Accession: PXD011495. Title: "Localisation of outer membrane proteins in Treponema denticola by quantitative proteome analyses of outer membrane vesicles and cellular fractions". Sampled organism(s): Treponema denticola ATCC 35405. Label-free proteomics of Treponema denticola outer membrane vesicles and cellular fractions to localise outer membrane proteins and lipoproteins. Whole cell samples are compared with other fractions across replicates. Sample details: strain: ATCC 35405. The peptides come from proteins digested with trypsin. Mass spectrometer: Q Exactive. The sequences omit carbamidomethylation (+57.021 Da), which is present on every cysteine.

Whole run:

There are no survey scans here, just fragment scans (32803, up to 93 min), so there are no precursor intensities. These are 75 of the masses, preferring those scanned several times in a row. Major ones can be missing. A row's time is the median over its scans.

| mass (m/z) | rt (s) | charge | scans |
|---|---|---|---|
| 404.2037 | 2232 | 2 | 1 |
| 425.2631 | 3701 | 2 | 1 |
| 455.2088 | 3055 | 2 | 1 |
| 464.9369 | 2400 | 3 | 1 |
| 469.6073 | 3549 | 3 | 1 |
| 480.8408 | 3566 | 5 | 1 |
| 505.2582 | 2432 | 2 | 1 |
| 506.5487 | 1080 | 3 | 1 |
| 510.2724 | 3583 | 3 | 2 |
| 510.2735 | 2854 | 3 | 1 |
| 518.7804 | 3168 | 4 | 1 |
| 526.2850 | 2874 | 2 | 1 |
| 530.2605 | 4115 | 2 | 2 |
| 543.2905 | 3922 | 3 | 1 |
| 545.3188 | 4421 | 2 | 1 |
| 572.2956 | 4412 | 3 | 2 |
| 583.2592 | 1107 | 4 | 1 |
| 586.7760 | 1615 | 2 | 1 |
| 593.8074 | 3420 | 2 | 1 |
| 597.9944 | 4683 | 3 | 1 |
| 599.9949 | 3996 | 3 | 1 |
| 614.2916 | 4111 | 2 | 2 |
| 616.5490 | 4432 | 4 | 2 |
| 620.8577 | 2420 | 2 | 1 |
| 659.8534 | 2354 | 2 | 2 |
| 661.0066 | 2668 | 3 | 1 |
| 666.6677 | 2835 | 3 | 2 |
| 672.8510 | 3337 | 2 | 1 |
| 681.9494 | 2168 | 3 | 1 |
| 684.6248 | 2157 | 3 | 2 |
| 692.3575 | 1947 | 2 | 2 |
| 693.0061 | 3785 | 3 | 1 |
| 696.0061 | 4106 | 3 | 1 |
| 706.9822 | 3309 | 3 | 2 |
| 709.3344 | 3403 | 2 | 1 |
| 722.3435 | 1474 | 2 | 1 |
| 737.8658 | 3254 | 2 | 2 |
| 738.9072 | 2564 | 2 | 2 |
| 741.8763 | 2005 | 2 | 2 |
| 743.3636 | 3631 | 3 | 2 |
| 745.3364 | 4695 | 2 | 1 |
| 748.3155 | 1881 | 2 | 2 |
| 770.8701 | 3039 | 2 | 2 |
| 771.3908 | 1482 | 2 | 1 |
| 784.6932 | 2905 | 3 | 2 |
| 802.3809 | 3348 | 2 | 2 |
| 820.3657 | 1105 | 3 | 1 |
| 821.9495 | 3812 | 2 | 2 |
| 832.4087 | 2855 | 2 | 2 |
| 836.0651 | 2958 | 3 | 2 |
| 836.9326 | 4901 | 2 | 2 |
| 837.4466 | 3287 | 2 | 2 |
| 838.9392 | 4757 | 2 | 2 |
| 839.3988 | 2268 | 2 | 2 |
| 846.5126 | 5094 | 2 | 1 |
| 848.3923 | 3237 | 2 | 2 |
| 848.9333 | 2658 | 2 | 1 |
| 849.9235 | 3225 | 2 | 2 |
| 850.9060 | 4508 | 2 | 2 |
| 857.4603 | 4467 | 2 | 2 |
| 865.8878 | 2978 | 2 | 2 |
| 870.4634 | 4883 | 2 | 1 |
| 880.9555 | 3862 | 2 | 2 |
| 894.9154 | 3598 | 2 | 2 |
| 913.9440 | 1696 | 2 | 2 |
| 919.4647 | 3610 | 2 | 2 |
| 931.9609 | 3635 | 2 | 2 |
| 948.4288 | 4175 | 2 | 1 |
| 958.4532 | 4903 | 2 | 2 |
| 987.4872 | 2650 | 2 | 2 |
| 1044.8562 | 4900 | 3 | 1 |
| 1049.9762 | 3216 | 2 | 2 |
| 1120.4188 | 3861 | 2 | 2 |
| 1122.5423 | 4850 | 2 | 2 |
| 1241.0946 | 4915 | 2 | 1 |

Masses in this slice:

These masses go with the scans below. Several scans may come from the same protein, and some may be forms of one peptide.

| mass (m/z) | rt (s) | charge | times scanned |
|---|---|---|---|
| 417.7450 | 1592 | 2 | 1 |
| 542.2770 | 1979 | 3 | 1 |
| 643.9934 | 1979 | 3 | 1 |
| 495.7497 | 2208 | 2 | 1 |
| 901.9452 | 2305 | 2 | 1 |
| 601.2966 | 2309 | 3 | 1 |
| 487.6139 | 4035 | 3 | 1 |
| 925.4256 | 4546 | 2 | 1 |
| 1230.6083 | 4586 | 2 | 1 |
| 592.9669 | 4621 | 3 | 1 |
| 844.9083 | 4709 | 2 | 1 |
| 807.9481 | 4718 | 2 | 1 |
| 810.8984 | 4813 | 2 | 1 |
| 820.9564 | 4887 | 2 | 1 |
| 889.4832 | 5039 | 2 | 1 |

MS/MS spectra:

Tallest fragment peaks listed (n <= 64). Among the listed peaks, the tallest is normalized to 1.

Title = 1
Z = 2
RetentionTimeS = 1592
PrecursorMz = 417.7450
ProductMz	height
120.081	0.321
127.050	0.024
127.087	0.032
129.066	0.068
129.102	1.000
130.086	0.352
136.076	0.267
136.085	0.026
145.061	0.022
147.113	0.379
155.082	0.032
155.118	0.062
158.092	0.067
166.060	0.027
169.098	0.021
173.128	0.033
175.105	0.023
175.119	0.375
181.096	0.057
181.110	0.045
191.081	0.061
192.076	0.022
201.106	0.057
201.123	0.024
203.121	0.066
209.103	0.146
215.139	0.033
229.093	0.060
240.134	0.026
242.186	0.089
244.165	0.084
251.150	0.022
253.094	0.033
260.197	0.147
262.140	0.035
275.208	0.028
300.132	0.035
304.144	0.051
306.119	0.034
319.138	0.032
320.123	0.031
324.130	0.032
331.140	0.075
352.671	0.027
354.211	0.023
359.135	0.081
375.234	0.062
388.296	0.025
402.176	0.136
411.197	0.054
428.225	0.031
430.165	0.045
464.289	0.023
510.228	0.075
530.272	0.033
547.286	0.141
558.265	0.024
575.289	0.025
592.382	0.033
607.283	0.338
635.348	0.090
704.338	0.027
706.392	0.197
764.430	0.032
Assignment: KAGNGFLK 0.99
Source protein: Uncharacterized protein (TDE_2439, Q73JP3)
Labelled peaks:
120.081,imm. F
129.102,y1-H2O
130.086,y1-NH3
147.113,y1
229.093,GNG internal
240.134,b3-NH3
242.186,y2-H2O
260.197,y2
300.132,AGNG internal
319.138,NGF internal
411.197,b5-NH3
428.225,b5
464.289,y4
558.265,b6-NH3
575.289,b6
635.348,y6
706.392,y7

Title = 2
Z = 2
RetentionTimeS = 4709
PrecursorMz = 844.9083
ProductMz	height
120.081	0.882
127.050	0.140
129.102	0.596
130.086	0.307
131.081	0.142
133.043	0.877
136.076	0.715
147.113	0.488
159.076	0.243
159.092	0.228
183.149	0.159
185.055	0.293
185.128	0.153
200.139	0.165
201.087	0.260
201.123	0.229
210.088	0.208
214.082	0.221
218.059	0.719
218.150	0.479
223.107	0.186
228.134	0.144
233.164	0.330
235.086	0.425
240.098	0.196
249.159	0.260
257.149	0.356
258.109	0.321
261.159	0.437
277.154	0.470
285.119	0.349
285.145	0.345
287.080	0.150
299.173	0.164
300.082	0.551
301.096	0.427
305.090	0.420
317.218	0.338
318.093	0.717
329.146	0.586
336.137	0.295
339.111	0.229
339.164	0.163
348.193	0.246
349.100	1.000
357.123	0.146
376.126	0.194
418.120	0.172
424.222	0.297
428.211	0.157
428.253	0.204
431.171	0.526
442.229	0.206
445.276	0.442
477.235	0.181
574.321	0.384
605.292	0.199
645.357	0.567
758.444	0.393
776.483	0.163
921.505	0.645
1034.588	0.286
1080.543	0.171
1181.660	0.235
Assignment: ASCGMFIYLAEQVAK via the M+1 peak 0.90
Source protein: Uncharacterized protein (TDE_2439, Q73JP3)
Labelled peaks:
120.081,imm. F
129.102,y1-H2O
130.086,y1-NH3
131.081,a2
133.043,imm. C(cam)
136.076,imm. Y
147.113,y1
159.076,b2
200.139,y2-H2O
201.123,y2-NH3
218.150,y2
287.080,SCG-H2O internal
299.173,QVA internal
301.096,b3-H2O
305.090,SCG internal
317.218,y3
329.146,AEQ internal
336.137,GMF internal
348.193,YLA internal
349.100,CGM internal
376.126,b4
424.222,FIY internal
428.211,AEQV internal
428.253,y4-NH3
442.229,LAEQ internal
445.276,y4
477.235,YLAE internal
574.321,y5
645.357,y6
758.444,y7
921.505,y8
1034.588,y9
1181.660,y10

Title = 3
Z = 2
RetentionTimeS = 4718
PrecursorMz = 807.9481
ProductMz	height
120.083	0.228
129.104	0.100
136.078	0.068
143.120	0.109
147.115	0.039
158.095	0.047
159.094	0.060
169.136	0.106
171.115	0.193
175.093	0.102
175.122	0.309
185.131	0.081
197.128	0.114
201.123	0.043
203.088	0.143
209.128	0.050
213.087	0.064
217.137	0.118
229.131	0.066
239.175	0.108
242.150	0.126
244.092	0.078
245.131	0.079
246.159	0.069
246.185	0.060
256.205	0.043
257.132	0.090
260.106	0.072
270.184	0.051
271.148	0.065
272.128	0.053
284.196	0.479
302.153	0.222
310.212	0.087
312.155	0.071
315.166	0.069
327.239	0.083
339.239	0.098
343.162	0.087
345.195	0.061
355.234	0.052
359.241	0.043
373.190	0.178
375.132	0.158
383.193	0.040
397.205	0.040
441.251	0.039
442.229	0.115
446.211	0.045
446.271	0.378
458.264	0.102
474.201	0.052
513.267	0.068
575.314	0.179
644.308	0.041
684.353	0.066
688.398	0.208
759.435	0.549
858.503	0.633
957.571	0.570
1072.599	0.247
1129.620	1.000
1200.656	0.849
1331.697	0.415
Assignment: LGIMAGDVVAIESLAR 0.99
Source protein: Uncharacterized protein (TDE_2439, Q73JP3)
Labelled peaks:
143.120,a2
158.095,y1-NH3
201.123,SL internal
217.137,IM-CO internal
229.131,y2-NH3
244.092,AGD internal
245.131,IM internal
246.159,y2
260.106,MAG internal
284.196,b3
302.153,GIM internal
343.162,AGDV internal
359.241,y3
373.190,GIMA internal
375.132,MAGD internal
446.271,y4
575.314,y5
688.398,y6
759.435,y7
858.503,y8
957.571,y9
1072.599,y10
1129.620,y11
1200.656,y12
1331.697,y13

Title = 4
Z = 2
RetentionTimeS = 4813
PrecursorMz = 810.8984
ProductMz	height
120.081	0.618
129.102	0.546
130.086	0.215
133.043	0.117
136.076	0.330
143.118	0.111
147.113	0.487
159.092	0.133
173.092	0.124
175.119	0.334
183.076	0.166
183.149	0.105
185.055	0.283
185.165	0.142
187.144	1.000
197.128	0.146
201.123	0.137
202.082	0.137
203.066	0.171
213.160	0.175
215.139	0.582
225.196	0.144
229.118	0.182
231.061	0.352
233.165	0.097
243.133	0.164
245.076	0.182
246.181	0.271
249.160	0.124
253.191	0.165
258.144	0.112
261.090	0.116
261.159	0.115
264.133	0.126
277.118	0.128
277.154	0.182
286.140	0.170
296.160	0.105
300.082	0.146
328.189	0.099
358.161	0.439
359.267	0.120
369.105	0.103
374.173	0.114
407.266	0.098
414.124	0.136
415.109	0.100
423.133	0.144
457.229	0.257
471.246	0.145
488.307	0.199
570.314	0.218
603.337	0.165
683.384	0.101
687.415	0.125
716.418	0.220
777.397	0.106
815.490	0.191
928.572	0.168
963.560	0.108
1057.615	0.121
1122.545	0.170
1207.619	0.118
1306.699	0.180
Assignment: DDSNMELVLDEIVK via the M+1 peak 0.99
Source protein: Uncharacterized protein (TDE_2439, Q73JP3)
Labelled peaks:
129.102,y1-H2O
130.086,y1-NH3
147.113,y1
203.066,a2
231.061,b2
246.181,y2
300.082,b3-H2O
328.189,VLD internal
358.161,LDE internal
359.267,y3
374.173,MEL internal
414.124,b4-H2O
415.109,b4-NH3
457.229,VLDE internal
471.246,LDEI internal
488.307,y4
603.337,y5
716.418,y6
815.490,y7
928.572,y8
1057.615,y9

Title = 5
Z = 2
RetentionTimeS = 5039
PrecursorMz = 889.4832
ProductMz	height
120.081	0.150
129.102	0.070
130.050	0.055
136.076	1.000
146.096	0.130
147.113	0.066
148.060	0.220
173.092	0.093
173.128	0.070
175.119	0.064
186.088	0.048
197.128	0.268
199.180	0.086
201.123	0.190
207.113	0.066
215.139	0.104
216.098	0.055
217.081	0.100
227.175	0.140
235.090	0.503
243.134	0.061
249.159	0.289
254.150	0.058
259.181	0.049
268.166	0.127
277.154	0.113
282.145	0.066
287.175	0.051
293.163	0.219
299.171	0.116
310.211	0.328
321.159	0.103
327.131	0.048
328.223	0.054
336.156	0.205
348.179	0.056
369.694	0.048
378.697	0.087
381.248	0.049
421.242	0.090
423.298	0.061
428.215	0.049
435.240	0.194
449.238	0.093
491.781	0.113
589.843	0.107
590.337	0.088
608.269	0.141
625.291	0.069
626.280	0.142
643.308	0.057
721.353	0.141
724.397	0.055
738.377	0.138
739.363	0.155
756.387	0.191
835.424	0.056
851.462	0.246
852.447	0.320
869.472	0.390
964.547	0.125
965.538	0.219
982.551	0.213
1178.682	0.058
Assignment: QGLENTLLLLTAYISE 0.99
Source protein: Uncharacterized protein (TDE_2439, Q73JP3)
Labelled peaks:
130.050,y1-H2O
136.076,imm. Y
148.060,y1
173.092,TA internal
173.128,IS-CO internal
186.088,b2
197.128,TL-H2O internal
199.180,LL-CO internal
201.123,IS internal
215.139,TL internal
216.098,NT internal
217.081,y2-H2O
227.175,LL internal
235.090,y2
243.134,LE internal
249.159,YI-CO internal
277.154,YI internal
282.145,b3-NH3
299.171,b3
310.211,TLL-H2O internal
328.223,TLL internal
336.156,TAY internal
348.179,y3
428.215,b4
449.238,LTAY internal
625.291,b6-H2O
626.280,b6-NH3
643.308,b6
738.377,b7-H2O
739.363,b7-NH3
756.387,b7
851.462,b8-H2O
852.447,b8-NH3
869.472,b8
964.547,b9-H2O
965.538,b9-NH3
982.551,b9
1178.682,b11-H2O

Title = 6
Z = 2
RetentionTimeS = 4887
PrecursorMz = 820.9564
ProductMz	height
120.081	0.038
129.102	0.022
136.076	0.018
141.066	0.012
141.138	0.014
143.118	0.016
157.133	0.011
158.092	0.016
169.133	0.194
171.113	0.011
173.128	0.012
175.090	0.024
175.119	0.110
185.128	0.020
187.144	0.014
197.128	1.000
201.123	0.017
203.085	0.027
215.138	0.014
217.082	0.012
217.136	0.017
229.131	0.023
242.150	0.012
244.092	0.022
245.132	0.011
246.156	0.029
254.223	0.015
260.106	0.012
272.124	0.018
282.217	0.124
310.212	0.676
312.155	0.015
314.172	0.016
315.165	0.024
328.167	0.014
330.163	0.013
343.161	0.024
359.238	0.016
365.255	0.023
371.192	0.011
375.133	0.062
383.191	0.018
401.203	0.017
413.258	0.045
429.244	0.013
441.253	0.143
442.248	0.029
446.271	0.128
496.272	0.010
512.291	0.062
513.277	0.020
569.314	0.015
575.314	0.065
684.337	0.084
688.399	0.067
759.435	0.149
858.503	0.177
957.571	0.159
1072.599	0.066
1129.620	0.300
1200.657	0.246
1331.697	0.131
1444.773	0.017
Against scan 3, the neutral mass is about 26.02 Da heavier. Recurring here: scan 3's y6, y7, y8, y9, y10, y11, y12 and y13. Shifted by that mass: scan 3's b3 to 310.212.
Assignment: [Delta:H(2)C(2)]-LGIMAGDVVAIESLAR 0.90
Source protein: Uncharacterized protein (TDE_2439, Q73JP3)
Labelled peaks:
143.118,GI-CO internal
157.133,AI-CO internal
158.092,y1-NH3
169.133,a2
171.113,GI internal
173.128,SL-CO internal
175.090,MA-CO internal
175.119,y1
185.128,AI internal
197.128,b2
201.123,SL internal
203.085,MA internal
217.082,ES internal
217.136,IM-CO internal
229.131,y2-NH3
244.092,AGD internal
245.132,IM internal
246.156,y2
260.106,MAG internal
272.124,GDV internal
282.217,a3
310.212,b3
312.155,IES-H2O internal
314.172,DVV internal
330.163,IES internal
343.161,AGDV internal
359.238,y3
371.192,GDVV internal
375.133,MAGD internal
401.203,AIES internal
413.258,a4
429.244,y4-NH3
441.253,b4
446.271,y4
512.291,b5
569.314,b6
575.314,y5
684.337,b7
688.399,y6
759.435,y7
858.503,y8
957.571,y9
1072.599,y10
1129.620,y11
1200.657,y12
1331.697,y13
1444.773,y14

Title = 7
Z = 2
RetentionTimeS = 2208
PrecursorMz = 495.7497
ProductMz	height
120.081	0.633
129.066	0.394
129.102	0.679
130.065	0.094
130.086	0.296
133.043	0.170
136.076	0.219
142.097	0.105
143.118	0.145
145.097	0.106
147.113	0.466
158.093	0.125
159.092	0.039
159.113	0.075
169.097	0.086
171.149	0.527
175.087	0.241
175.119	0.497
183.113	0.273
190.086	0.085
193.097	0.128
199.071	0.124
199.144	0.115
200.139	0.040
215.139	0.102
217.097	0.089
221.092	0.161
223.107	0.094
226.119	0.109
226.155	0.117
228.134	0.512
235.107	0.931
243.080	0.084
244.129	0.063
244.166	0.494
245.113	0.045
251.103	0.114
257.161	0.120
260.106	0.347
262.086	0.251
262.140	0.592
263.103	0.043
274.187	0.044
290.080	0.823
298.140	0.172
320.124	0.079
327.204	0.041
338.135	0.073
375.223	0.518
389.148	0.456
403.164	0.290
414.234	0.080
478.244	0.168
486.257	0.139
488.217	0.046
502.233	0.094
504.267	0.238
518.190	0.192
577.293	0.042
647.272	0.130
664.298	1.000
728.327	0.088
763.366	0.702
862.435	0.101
Assignment: GAVVCELDK 0.99
Source protein: Uncharacterized protein (TDE_2439, Q73JP3)
Labelled peaks:
129.066,b2
129.102,y1-H2O
130.086,y1-NH3
133.043,imm. C(cam)
147.113,y1
200.139,a3
228.134,b3
244.129,y2-H2O
245.113,y2-NH3
262.140,y2
327.204,b4
375.223,y3
389.148,VCE internal
403.164,CEL internal
486.257,y4-H2O
488.217,VVCE internal
502.233,VCEL internal
504.267,y4
518.190,CELD internal
647.272,y5-NH3
664.298,y5
763.366,y6
862.435,y7

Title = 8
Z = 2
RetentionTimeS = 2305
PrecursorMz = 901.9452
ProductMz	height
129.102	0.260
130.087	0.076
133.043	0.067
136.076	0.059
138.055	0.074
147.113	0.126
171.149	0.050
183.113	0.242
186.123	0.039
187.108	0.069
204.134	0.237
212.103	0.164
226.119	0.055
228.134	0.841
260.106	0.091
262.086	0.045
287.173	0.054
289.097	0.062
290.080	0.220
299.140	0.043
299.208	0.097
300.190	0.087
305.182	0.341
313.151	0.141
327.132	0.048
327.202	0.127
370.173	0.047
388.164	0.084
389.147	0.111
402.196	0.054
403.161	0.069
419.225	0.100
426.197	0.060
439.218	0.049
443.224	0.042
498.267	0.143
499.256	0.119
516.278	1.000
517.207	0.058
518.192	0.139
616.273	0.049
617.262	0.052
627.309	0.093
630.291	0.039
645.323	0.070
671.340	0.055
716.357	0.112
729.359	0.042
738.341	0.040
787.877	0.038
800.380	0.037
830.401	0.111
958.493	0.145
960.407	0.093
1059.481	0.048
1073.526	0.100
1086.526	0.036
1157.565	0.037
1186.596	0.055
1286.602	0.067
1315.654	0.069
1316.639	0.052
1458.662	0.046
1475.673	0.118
Assignment: GAVVCELDKNAEPNTGK via the M+1 peak 0.99
Source protein: Uncharacterized protein (TDE_2439, Q73JP3)
Labelled peaks:
129.102,y1-H2O
130.087,y1-NH3
133.043,imm. C(cam)
147.113,y1
186.123,y2-H2O
187.108,y2-NH3
204.134,y2
212.103,PN internal
228.134,b3
260.106,VC internal
262.086,CE-CO internal
287.173,y3-H2O
290.080,CE internal
299.208,a4
305.182,y3
313.151,PNT internal
327.202,b4
370.173,PNTG internal
389.147,VCE internal
402.196,y4-NH3
419.225,y4
443.224,KNAE internal
498.267,y5-H2O
499.256,y5-NH3
516.278,y5
518.192,CELD internal
616.273,b6
627.309,y6-H2O
645.323,y6
716.357,y7
729.359,b7
738.341,y13++
787.877,y14++
830.401,y8
958.493,y9
1073.526,y10
1086.526,b10
1157.565,b11
1186.596,y11
1286.602,b12
1315.654,y12
1458.662,y13-NH3
1475.673,y13

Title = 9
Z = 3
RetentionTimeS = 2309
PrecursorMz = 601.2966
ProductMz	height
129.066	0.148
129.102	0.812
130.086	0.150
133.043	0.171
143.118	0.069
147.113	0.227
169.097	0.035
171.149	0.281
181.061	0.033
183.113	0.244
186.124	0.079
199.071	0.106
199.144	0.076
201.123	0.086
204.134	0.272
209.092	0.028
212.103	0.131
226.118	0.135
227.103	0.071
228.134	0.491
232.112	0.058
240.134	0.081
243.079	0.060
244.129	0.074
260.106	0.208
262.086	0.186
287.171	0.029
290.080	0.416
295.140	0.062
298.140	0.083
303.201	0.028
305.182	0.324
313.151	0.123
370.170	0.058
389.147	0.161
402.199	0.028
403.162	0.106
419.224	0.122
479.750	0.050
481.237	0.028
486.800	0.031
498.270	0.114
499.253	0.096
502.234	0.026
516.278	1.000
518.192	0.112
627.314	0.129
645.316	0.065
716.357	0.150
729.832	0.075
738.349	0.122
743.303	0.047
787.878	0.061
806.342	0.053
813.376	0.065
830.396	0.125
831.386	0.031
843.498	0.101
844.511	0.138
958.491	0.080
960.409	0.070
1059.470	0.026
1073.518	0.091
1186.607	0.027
Relative to scan 7, this peptide measures about 811.38 Da heavier. The peaks in common include that scan's b2, b3 and y1. Moved by the same mass: scan 7's y2 to 1073.518 (y10 here), y3 to 1186.607 (y11 here).
Assignment: GAVVCELDKNAEPNTGK 0.99
Source protein: Uncharacterized protein (TDE_2439, Q73JP3)
Labelled peaks:
129.066,b2
129.102,y1-H2O
130.086,y1-NH3
133.043,imm. C(cam)
147.113,y1
171.149,VV-CO internal
186.124,y2-H2O
199.144,VV internal
204.134,y2
209.092,EP-H2O internal
212.103,PN internal
227.103,EP internal
228.134,b3
232.112,VC-CO internal
244.129,DK internal
260.106,VC internal
262.086,CE-CO internal
287.171,y3-H2O
290.080,CE internal
295.140,PNT-H2O internal
298.140,AEP internal
305.182,y3
313.151,PNT internal
370.170,PNTG internal
389.147,VCE internal
402.199,y4-NH3
403.162,CEL internal
419.224,y4
479.750,y9++
498.270,y5-H2O
499.253,y5-NH3
502.234,VCEL internal
516.278,y5
518.192,CELD internal
627.314,y6-H2O
645.316,y6
716.357,y7
729.832,y13-NH3++
738.349,y13++
787.878,y14++
813.376,y8-NH3
830.396,y8
958.491,y9
1073.518,y10
1186.607,y11

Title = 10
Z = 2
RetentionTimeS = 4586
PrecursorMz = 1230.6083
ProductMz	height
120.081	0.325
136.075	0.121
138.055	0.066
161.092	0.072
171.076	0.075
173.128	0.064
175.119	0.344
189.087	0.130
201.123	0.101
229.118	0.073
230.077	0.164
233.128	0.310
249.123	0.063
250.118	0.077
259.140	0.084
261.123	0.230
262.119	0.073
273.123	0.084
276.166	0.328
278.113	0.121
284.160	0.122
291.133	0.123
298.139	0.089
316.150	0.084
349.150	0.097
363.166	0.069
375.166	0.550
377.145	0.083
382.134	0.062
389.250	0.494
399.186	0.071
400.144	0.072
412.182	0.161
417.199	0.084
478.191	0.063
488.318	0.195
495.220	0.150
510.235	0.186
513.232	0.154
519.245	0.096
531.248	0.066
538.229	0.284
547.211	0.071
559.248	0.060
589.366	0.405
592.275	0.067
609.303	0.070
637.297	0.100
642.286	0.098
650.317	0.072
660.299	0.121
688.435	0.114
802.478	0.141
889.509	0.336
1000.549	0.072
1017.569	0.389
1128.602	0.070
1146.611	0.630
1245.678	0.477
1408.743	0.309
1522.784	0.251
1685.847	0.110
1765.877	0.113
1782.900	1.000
Assignment: TSLDGGFPYNYVEQSNVTVITR 0.99
Source protein: Uncharacterized protein (TDE_2439, Q73JP3)
Labelled peaks:
120.081,imm. F
136.075,imm. Y
161.092,a2
171.076,b2-H2O
173.128,SL-CO internal
175.119,y1
189.087,b2
201.123,SL internal
229.118,LD internal
230.077,DGG internal
233.128,PY-CO internal
250.118,YN-CO internal
259.140,y2-NH3
261.123,PY internal
262.119,GGF internal
276.166,y2
278.113,YN internal
284.160,b3-H2O
298.139,SLD-H2O internal
316.150,SLD internal
375.166,PYN internal
377.145,DGGF internal
389.250,y3
399.186,b4-H2O
417.199,b4
488.318,y4
513.232,b6-H2O
538.229,PYNY internal
589.366,y5
637.297,PYNYV internal
660.299,b7-H2O
688.435,y6
802.478,y7
889.509,y8
1000.549,y9-NH3
1017.569,y9
1128.602,y10-H2O
1146.611,y10
1245.678,y11
1408.743,y12
1522.784,y13
1685.847,y14
1765.877,y15-NH3
1782.900,y15

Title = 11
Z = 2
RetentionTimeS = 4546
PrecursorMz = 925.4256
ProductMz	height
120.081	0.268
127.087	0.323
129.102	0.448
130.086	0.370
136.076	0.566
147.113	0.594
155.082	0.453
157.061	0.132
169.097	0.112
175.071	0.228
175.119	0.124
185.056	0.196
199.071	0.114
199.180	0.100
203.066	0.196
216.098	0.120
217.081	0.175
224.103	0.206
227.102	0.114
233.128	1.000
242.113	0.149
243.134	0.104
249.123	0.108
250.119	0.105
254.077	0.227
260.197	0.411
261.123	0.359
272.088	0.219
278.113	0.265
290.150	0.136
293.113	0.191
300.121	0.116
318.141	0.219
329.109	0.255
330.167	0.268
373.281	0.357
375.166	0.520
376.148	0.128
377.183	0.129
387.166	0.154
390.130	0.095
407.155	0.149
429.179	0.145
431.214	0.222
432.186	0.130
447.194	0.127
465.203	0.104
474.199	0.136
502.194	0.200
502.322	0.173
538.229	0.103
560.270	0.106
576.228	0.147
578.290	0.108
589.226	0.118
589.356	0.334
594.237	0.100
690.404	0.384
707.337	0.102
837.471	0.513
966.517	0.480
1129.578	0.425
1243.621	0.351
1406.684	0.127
Assignment: DSSGPYNYEFTSELIK 0.99
Source protein: Uncharacterized protein (TDE_2439, Q73JP3)
Labelled peaks:
120.081,imm. F
127.087,GP-CO internal
129.102,y1-H2O
130.086,y1-NH3
136.076,imm. Y
147.113,y1
155.082,GP internal
175.071,a2
185.056,b2-H2O
199.071,SE-H2O internal
203.066,b2
217.081,SE internal
224.103,SGP-H2O internal
233.128,PY-CO internal
242.113,SGP internal
243.134,EL internal
249.123,FT internal
250.119,YN-CO internal
260.197,y2
261.123,PY internal
272.088,b3-H2O
278.113,YN internal
293.113,YE internal
329.109,b4-H2O
330.167,SEL internal
373.281,y3
375.166,PYN internal
407.155,NYE internal
431.214,TSEL internal
432.186,GPYN internal
502.322,y4
538.229,PYNY internal
589.226,b6-H2O
589.356,y5
690.404,y6
837.471,y7
966.517,y8
1129.578,y9
1243.621,y10
1406.684,y11

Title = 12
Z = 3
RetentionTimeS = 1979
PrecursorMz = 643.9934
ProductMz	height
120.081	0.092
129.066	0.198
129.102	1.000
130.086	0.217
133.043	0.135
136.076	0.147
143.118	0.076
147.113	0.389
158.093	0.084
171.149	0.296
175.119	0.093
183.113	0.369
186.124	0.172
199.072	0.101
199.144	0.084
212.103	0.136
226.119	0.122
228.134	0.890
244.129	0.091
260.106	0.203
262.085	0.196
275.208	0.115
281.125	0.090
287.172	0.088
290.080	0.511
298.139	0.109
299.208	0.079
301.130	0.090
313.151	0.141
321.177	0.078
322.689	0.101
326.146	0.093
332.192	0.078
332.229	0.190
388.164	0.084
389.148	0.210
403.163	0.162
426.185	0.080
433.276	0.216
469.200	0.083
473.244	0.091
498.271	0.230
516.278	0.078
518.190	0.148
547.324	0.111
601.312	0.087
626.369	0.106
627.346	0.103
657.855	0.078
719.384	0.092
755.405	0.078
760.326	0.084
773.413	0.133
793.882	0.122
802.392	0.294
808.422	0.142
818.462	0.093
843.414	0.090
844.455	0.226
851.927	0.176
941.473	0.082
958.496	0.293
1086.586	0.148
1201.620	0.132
Against scan 9, this peptide measures about 128.09 Da heavier. Recurring here: scan 9's b2, b3 and y1. Moved by the same mass: scan 9's y2 to 332.229 (y3 here), y3 to 433.276 (y4 here), y4 to 547.324 (y5 here), y6 to 773.413 (y7 here), y7 to 844.455 (y8 here).
Assignment: GAVVCELDKNAEPNTGKK 0.99
Source protein: Uncharacterized protein (TDE_2439, Q73JP3)
Labelled peaks:
129.066,b2
129.102,y1-H2O
130.086,y1-NH3
133.043,imm. C(cam)
147.113,y1
171.149,VV-CO internal
186.124,GK internal
199.144,VV internal
212.103,PN internal
228.134,b3
244.129,DK internal
260.106,VC internal
262.085,CE-CO internal
275.208,y2
287.172,TGK internal
290.080,CE internal
298.139,AEP internal
313.151,PNT internal
322.689,y6++
332.229,y3
389.148,VCE internal
403.163,CEL internal
433.276,y4
498.271,PNTGK internal
518.190,CELD internal
547.324,y5
601.312,y11++
626.369,y6-H2O
627.346,y6-NH3
657.855,y12++
755.405,y7-H2O
773.413,y7
793.882,y14-NH3++
802.392,y14++
843.414,y15-NH3++
844.455,y8
851.927,y15++
941.473,y9-NH3
958.496,y9
1086.586,y10
1201.620,y11

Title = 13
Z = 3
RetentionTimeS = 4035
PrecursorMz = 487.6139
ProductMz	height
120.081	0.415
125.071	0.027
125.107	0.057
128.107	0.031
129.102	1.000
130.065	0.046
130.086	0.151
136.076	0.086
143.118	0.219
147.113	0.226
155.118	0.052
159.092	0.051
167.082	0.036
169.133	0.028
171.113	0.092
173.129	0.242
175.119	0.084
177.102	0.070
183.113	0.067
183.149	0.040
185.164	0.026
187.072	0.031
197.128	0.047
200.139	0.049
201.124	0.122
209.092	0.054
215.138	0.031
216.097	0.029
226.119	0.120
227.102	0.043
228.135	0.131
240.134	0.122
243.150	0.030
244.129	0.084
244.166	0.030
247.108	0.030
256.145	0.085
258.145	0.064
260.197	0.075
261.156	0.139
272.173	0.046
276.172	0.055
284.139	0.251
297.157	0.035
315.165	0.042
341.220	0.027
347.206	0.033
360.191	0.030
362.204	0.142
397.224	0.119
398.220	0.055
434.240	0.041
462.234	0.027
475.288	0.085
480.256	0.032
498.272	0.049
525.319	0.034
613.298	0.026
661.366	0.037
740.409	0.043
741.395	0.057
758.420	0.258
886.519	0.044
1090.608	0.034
Assignment: LSGLGFKPWLTNK 0.99
Source protein: Uncharacterized protein (TDE_2439, Q73JP3)
Labelled peaks:
120.081,imm. F
129.102,y1-H2O
130.086,y1-NH3
147.113,y1
159.092,imm. W
173.129,a2
183.113,b2-H2O
201.124,b2
228.135,GLG internal
240.134,b3-H2O
244.129,y2-NH3
258.145,b3
261.156,y2
315.165,SGLG internal
362.204,y3
397.224,PWL internal
475.288,y4
498.272,PWLT internal
525.319,KPWL internal
661.366,y5
740.409,y6-H2O
741.395,y6-NH3
758.420,y6
886.519,y7
1090.608,y9

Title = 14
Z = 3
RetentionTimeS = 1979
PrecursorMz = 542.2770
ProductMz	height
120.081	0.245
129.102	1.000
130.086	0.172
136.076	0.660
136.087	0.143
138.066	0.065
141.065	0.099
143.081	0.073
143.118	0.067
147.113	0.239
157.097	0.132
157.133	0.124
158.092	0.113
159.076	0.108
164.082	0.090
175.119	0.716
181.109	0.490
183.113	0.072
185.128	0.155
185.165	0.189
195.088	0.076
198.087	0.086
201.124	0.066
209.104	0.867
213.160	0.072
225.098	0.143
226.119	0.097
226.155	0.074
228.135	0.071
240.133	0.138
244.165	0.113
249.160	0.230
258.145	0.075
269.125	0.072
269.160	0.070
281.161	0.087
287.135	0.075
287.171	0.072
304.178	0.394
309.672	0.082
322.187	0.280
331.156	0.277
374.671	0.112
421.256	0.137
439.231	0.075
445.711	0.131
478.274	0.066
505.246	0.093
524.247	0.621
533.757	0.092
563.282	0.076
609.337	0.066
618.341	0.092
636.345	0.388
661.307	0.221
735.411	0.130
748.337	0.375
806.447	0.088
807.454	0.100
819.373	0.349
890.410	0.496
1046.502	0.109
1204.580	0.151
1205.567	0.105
Assignment: HALVGTGVAASHGYER 0.99
Source protein: Uncharacterized protein (TDE_2439, Q73JP3)
Labelled peaks:
129.102,VG-CO internal
136.076,imm. Y
141.065,GT-H2O internal
143.081,AA internal
157.097,VG internal
157.133,AL-CO internal
158.092,y1-NH3
159.076,GT internal
175.119,y1
181.109,a2
185.128,AL internal
185.165,LV-CO internal
195.088,HG internal
209.104,b2
213.160,LV internal
225.098,SH internal
228.135,GVA internal
240.133,VGT-H2O internal
258.145,VGT internal
281.161,b6-H2O++
287.135,y2-NH3
304.178,b3-H2O
309.672,b7-H2O++
322.187,b3
331.156,y5++
374.671,y6++
421.256,b4
445.711,y8++
478.274,b5
524.247,y4
618.341,b7-H2O
636.345,b7
661.307,y5
735.411,b8
748.337,y6
806.447,b9
819.373,y7
890.410,y8
1046.502,y10
1204.580,y12

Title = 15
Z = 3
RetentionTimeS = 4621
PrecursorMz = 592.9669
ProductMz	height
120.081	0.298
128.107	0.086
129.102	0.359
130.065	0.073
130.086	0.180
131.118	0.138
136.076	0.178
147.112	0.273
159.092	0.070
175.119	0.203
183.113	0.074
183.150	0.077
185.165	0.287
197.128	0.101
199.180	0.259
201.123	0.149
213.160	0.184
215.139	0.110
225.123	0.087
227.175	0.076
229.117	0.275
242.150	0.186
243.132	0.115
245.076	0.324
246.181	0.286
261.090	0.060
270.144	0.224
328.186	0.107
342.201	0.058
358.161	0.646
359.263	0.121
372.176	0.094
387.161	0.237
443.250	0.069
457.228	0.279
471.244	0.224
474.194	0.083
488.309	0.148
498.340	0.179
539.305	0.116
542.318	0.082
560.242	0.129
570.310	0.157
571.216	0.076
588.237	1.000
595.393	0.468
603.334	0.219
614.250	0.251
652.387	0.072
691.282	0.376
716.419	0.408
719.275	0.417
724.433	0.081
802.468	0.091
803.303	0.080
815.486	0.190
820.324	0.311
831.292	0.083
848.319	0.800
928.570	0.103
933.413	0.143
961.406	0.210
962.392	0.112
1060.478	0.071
Assignment: RDDSNMELVLDEIVK via the M+1 peak 0.99
Source protein: Uncharacterized protein (TDE_2439, Q73JP3)
Labelled peaks:
129.102,y1-H2O
130.086,y1-NH3
147.112,y1
246.181,y2
328.186,VLD internal
342.201,ELV internal
358.161,LDE internal
359.263,y3
387.161,b3
457.228,VLDE internal
471.244,LDEI internal
474.194,b4
488.309,y4
560.242,a5
571.216,b5-NH3
588.237,b5
603.334,y5
691.282,a6
716.419,y6
719.275,b6
815.486,y7
820.324,a7
831.292,b7-NH3
848.319,b7
928.570,y8
933.413,a8
961.406,b8
1060.478,b9

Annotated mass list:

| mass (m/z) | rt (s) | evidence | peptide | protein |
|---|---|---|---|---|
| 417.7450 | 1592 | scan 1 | KAGNGFLK | Uncharacterized protein (Q73JP3) |
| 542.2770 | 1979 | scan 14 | HALVGTGVAASHGYER | Uncharacterized protein (Q73JP3) |
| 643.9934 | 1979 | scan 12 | GAVVCELDKNAEPNTGKK | Uncharacterized protein (Q73JP3) |
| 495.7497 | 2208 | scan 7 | GAVVCELDK | Uncharacterized protein (Q73JP3) |
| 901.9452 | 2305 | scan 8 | GAVVCELDKNAEPNTGK via the M+1 peak | Uncharacterized protein (Q73JP3) |
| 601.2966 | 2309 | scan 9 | GAVVCELDKNAEPNTGK | Uncharacterized protein (Q73JP3) |
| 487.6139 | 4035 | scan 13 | LSGLGFKPWLTNK | Uncharacterized protein (Q73JP3) |
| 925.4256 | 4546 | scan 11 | DSSGPYNYEFTSELIK | Uncharacterized protein (Q73JP3) |
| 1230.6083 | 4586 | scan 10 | TSLDGGFPYNYVEQSNVTVITR | Uncharacterized protein (Q73JP3) |
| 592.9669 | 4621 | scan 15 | RDDSNMELVLDEIVK via the M+1 peak | Uncharacterized protein (Q73JP3) |
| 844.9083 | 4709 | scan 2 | ASCGMFIYLAEQVAK via the M+1 peak | Uncharacterized protein (Q73JP3) |
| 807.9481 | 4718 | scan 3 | LGIMAGDVVAIESLAR | Uncharacterized protein (Q73JP3) |
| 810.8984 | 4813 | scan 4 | DDSNMELVLDEIVK via the M+1 peak | Uncharacterized protein (Q73JP3) |
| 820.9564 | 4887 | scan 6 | [Delta:H(2)C(2)]-LGIMAGDVVAIESLAR | Uncharacterized protein (Q73JP3) |
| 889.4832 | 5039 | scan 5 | QGLENTLLLLTAYISE | Uncharacterized protein (Q73JP3) |

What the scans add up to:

- Scans 1, 2, 3, 4, 5, 6, 7, 8, 9, 10, 11, 12, 13, 14 and 15: 13 peptides of Uncharacterized protein (TDE_2439, Q73JP3). These scans cover residues 48-78, 107-128, 155-169, 177-200, 208-222, 281-296, 329-344 and 348-363 of its 363 residues.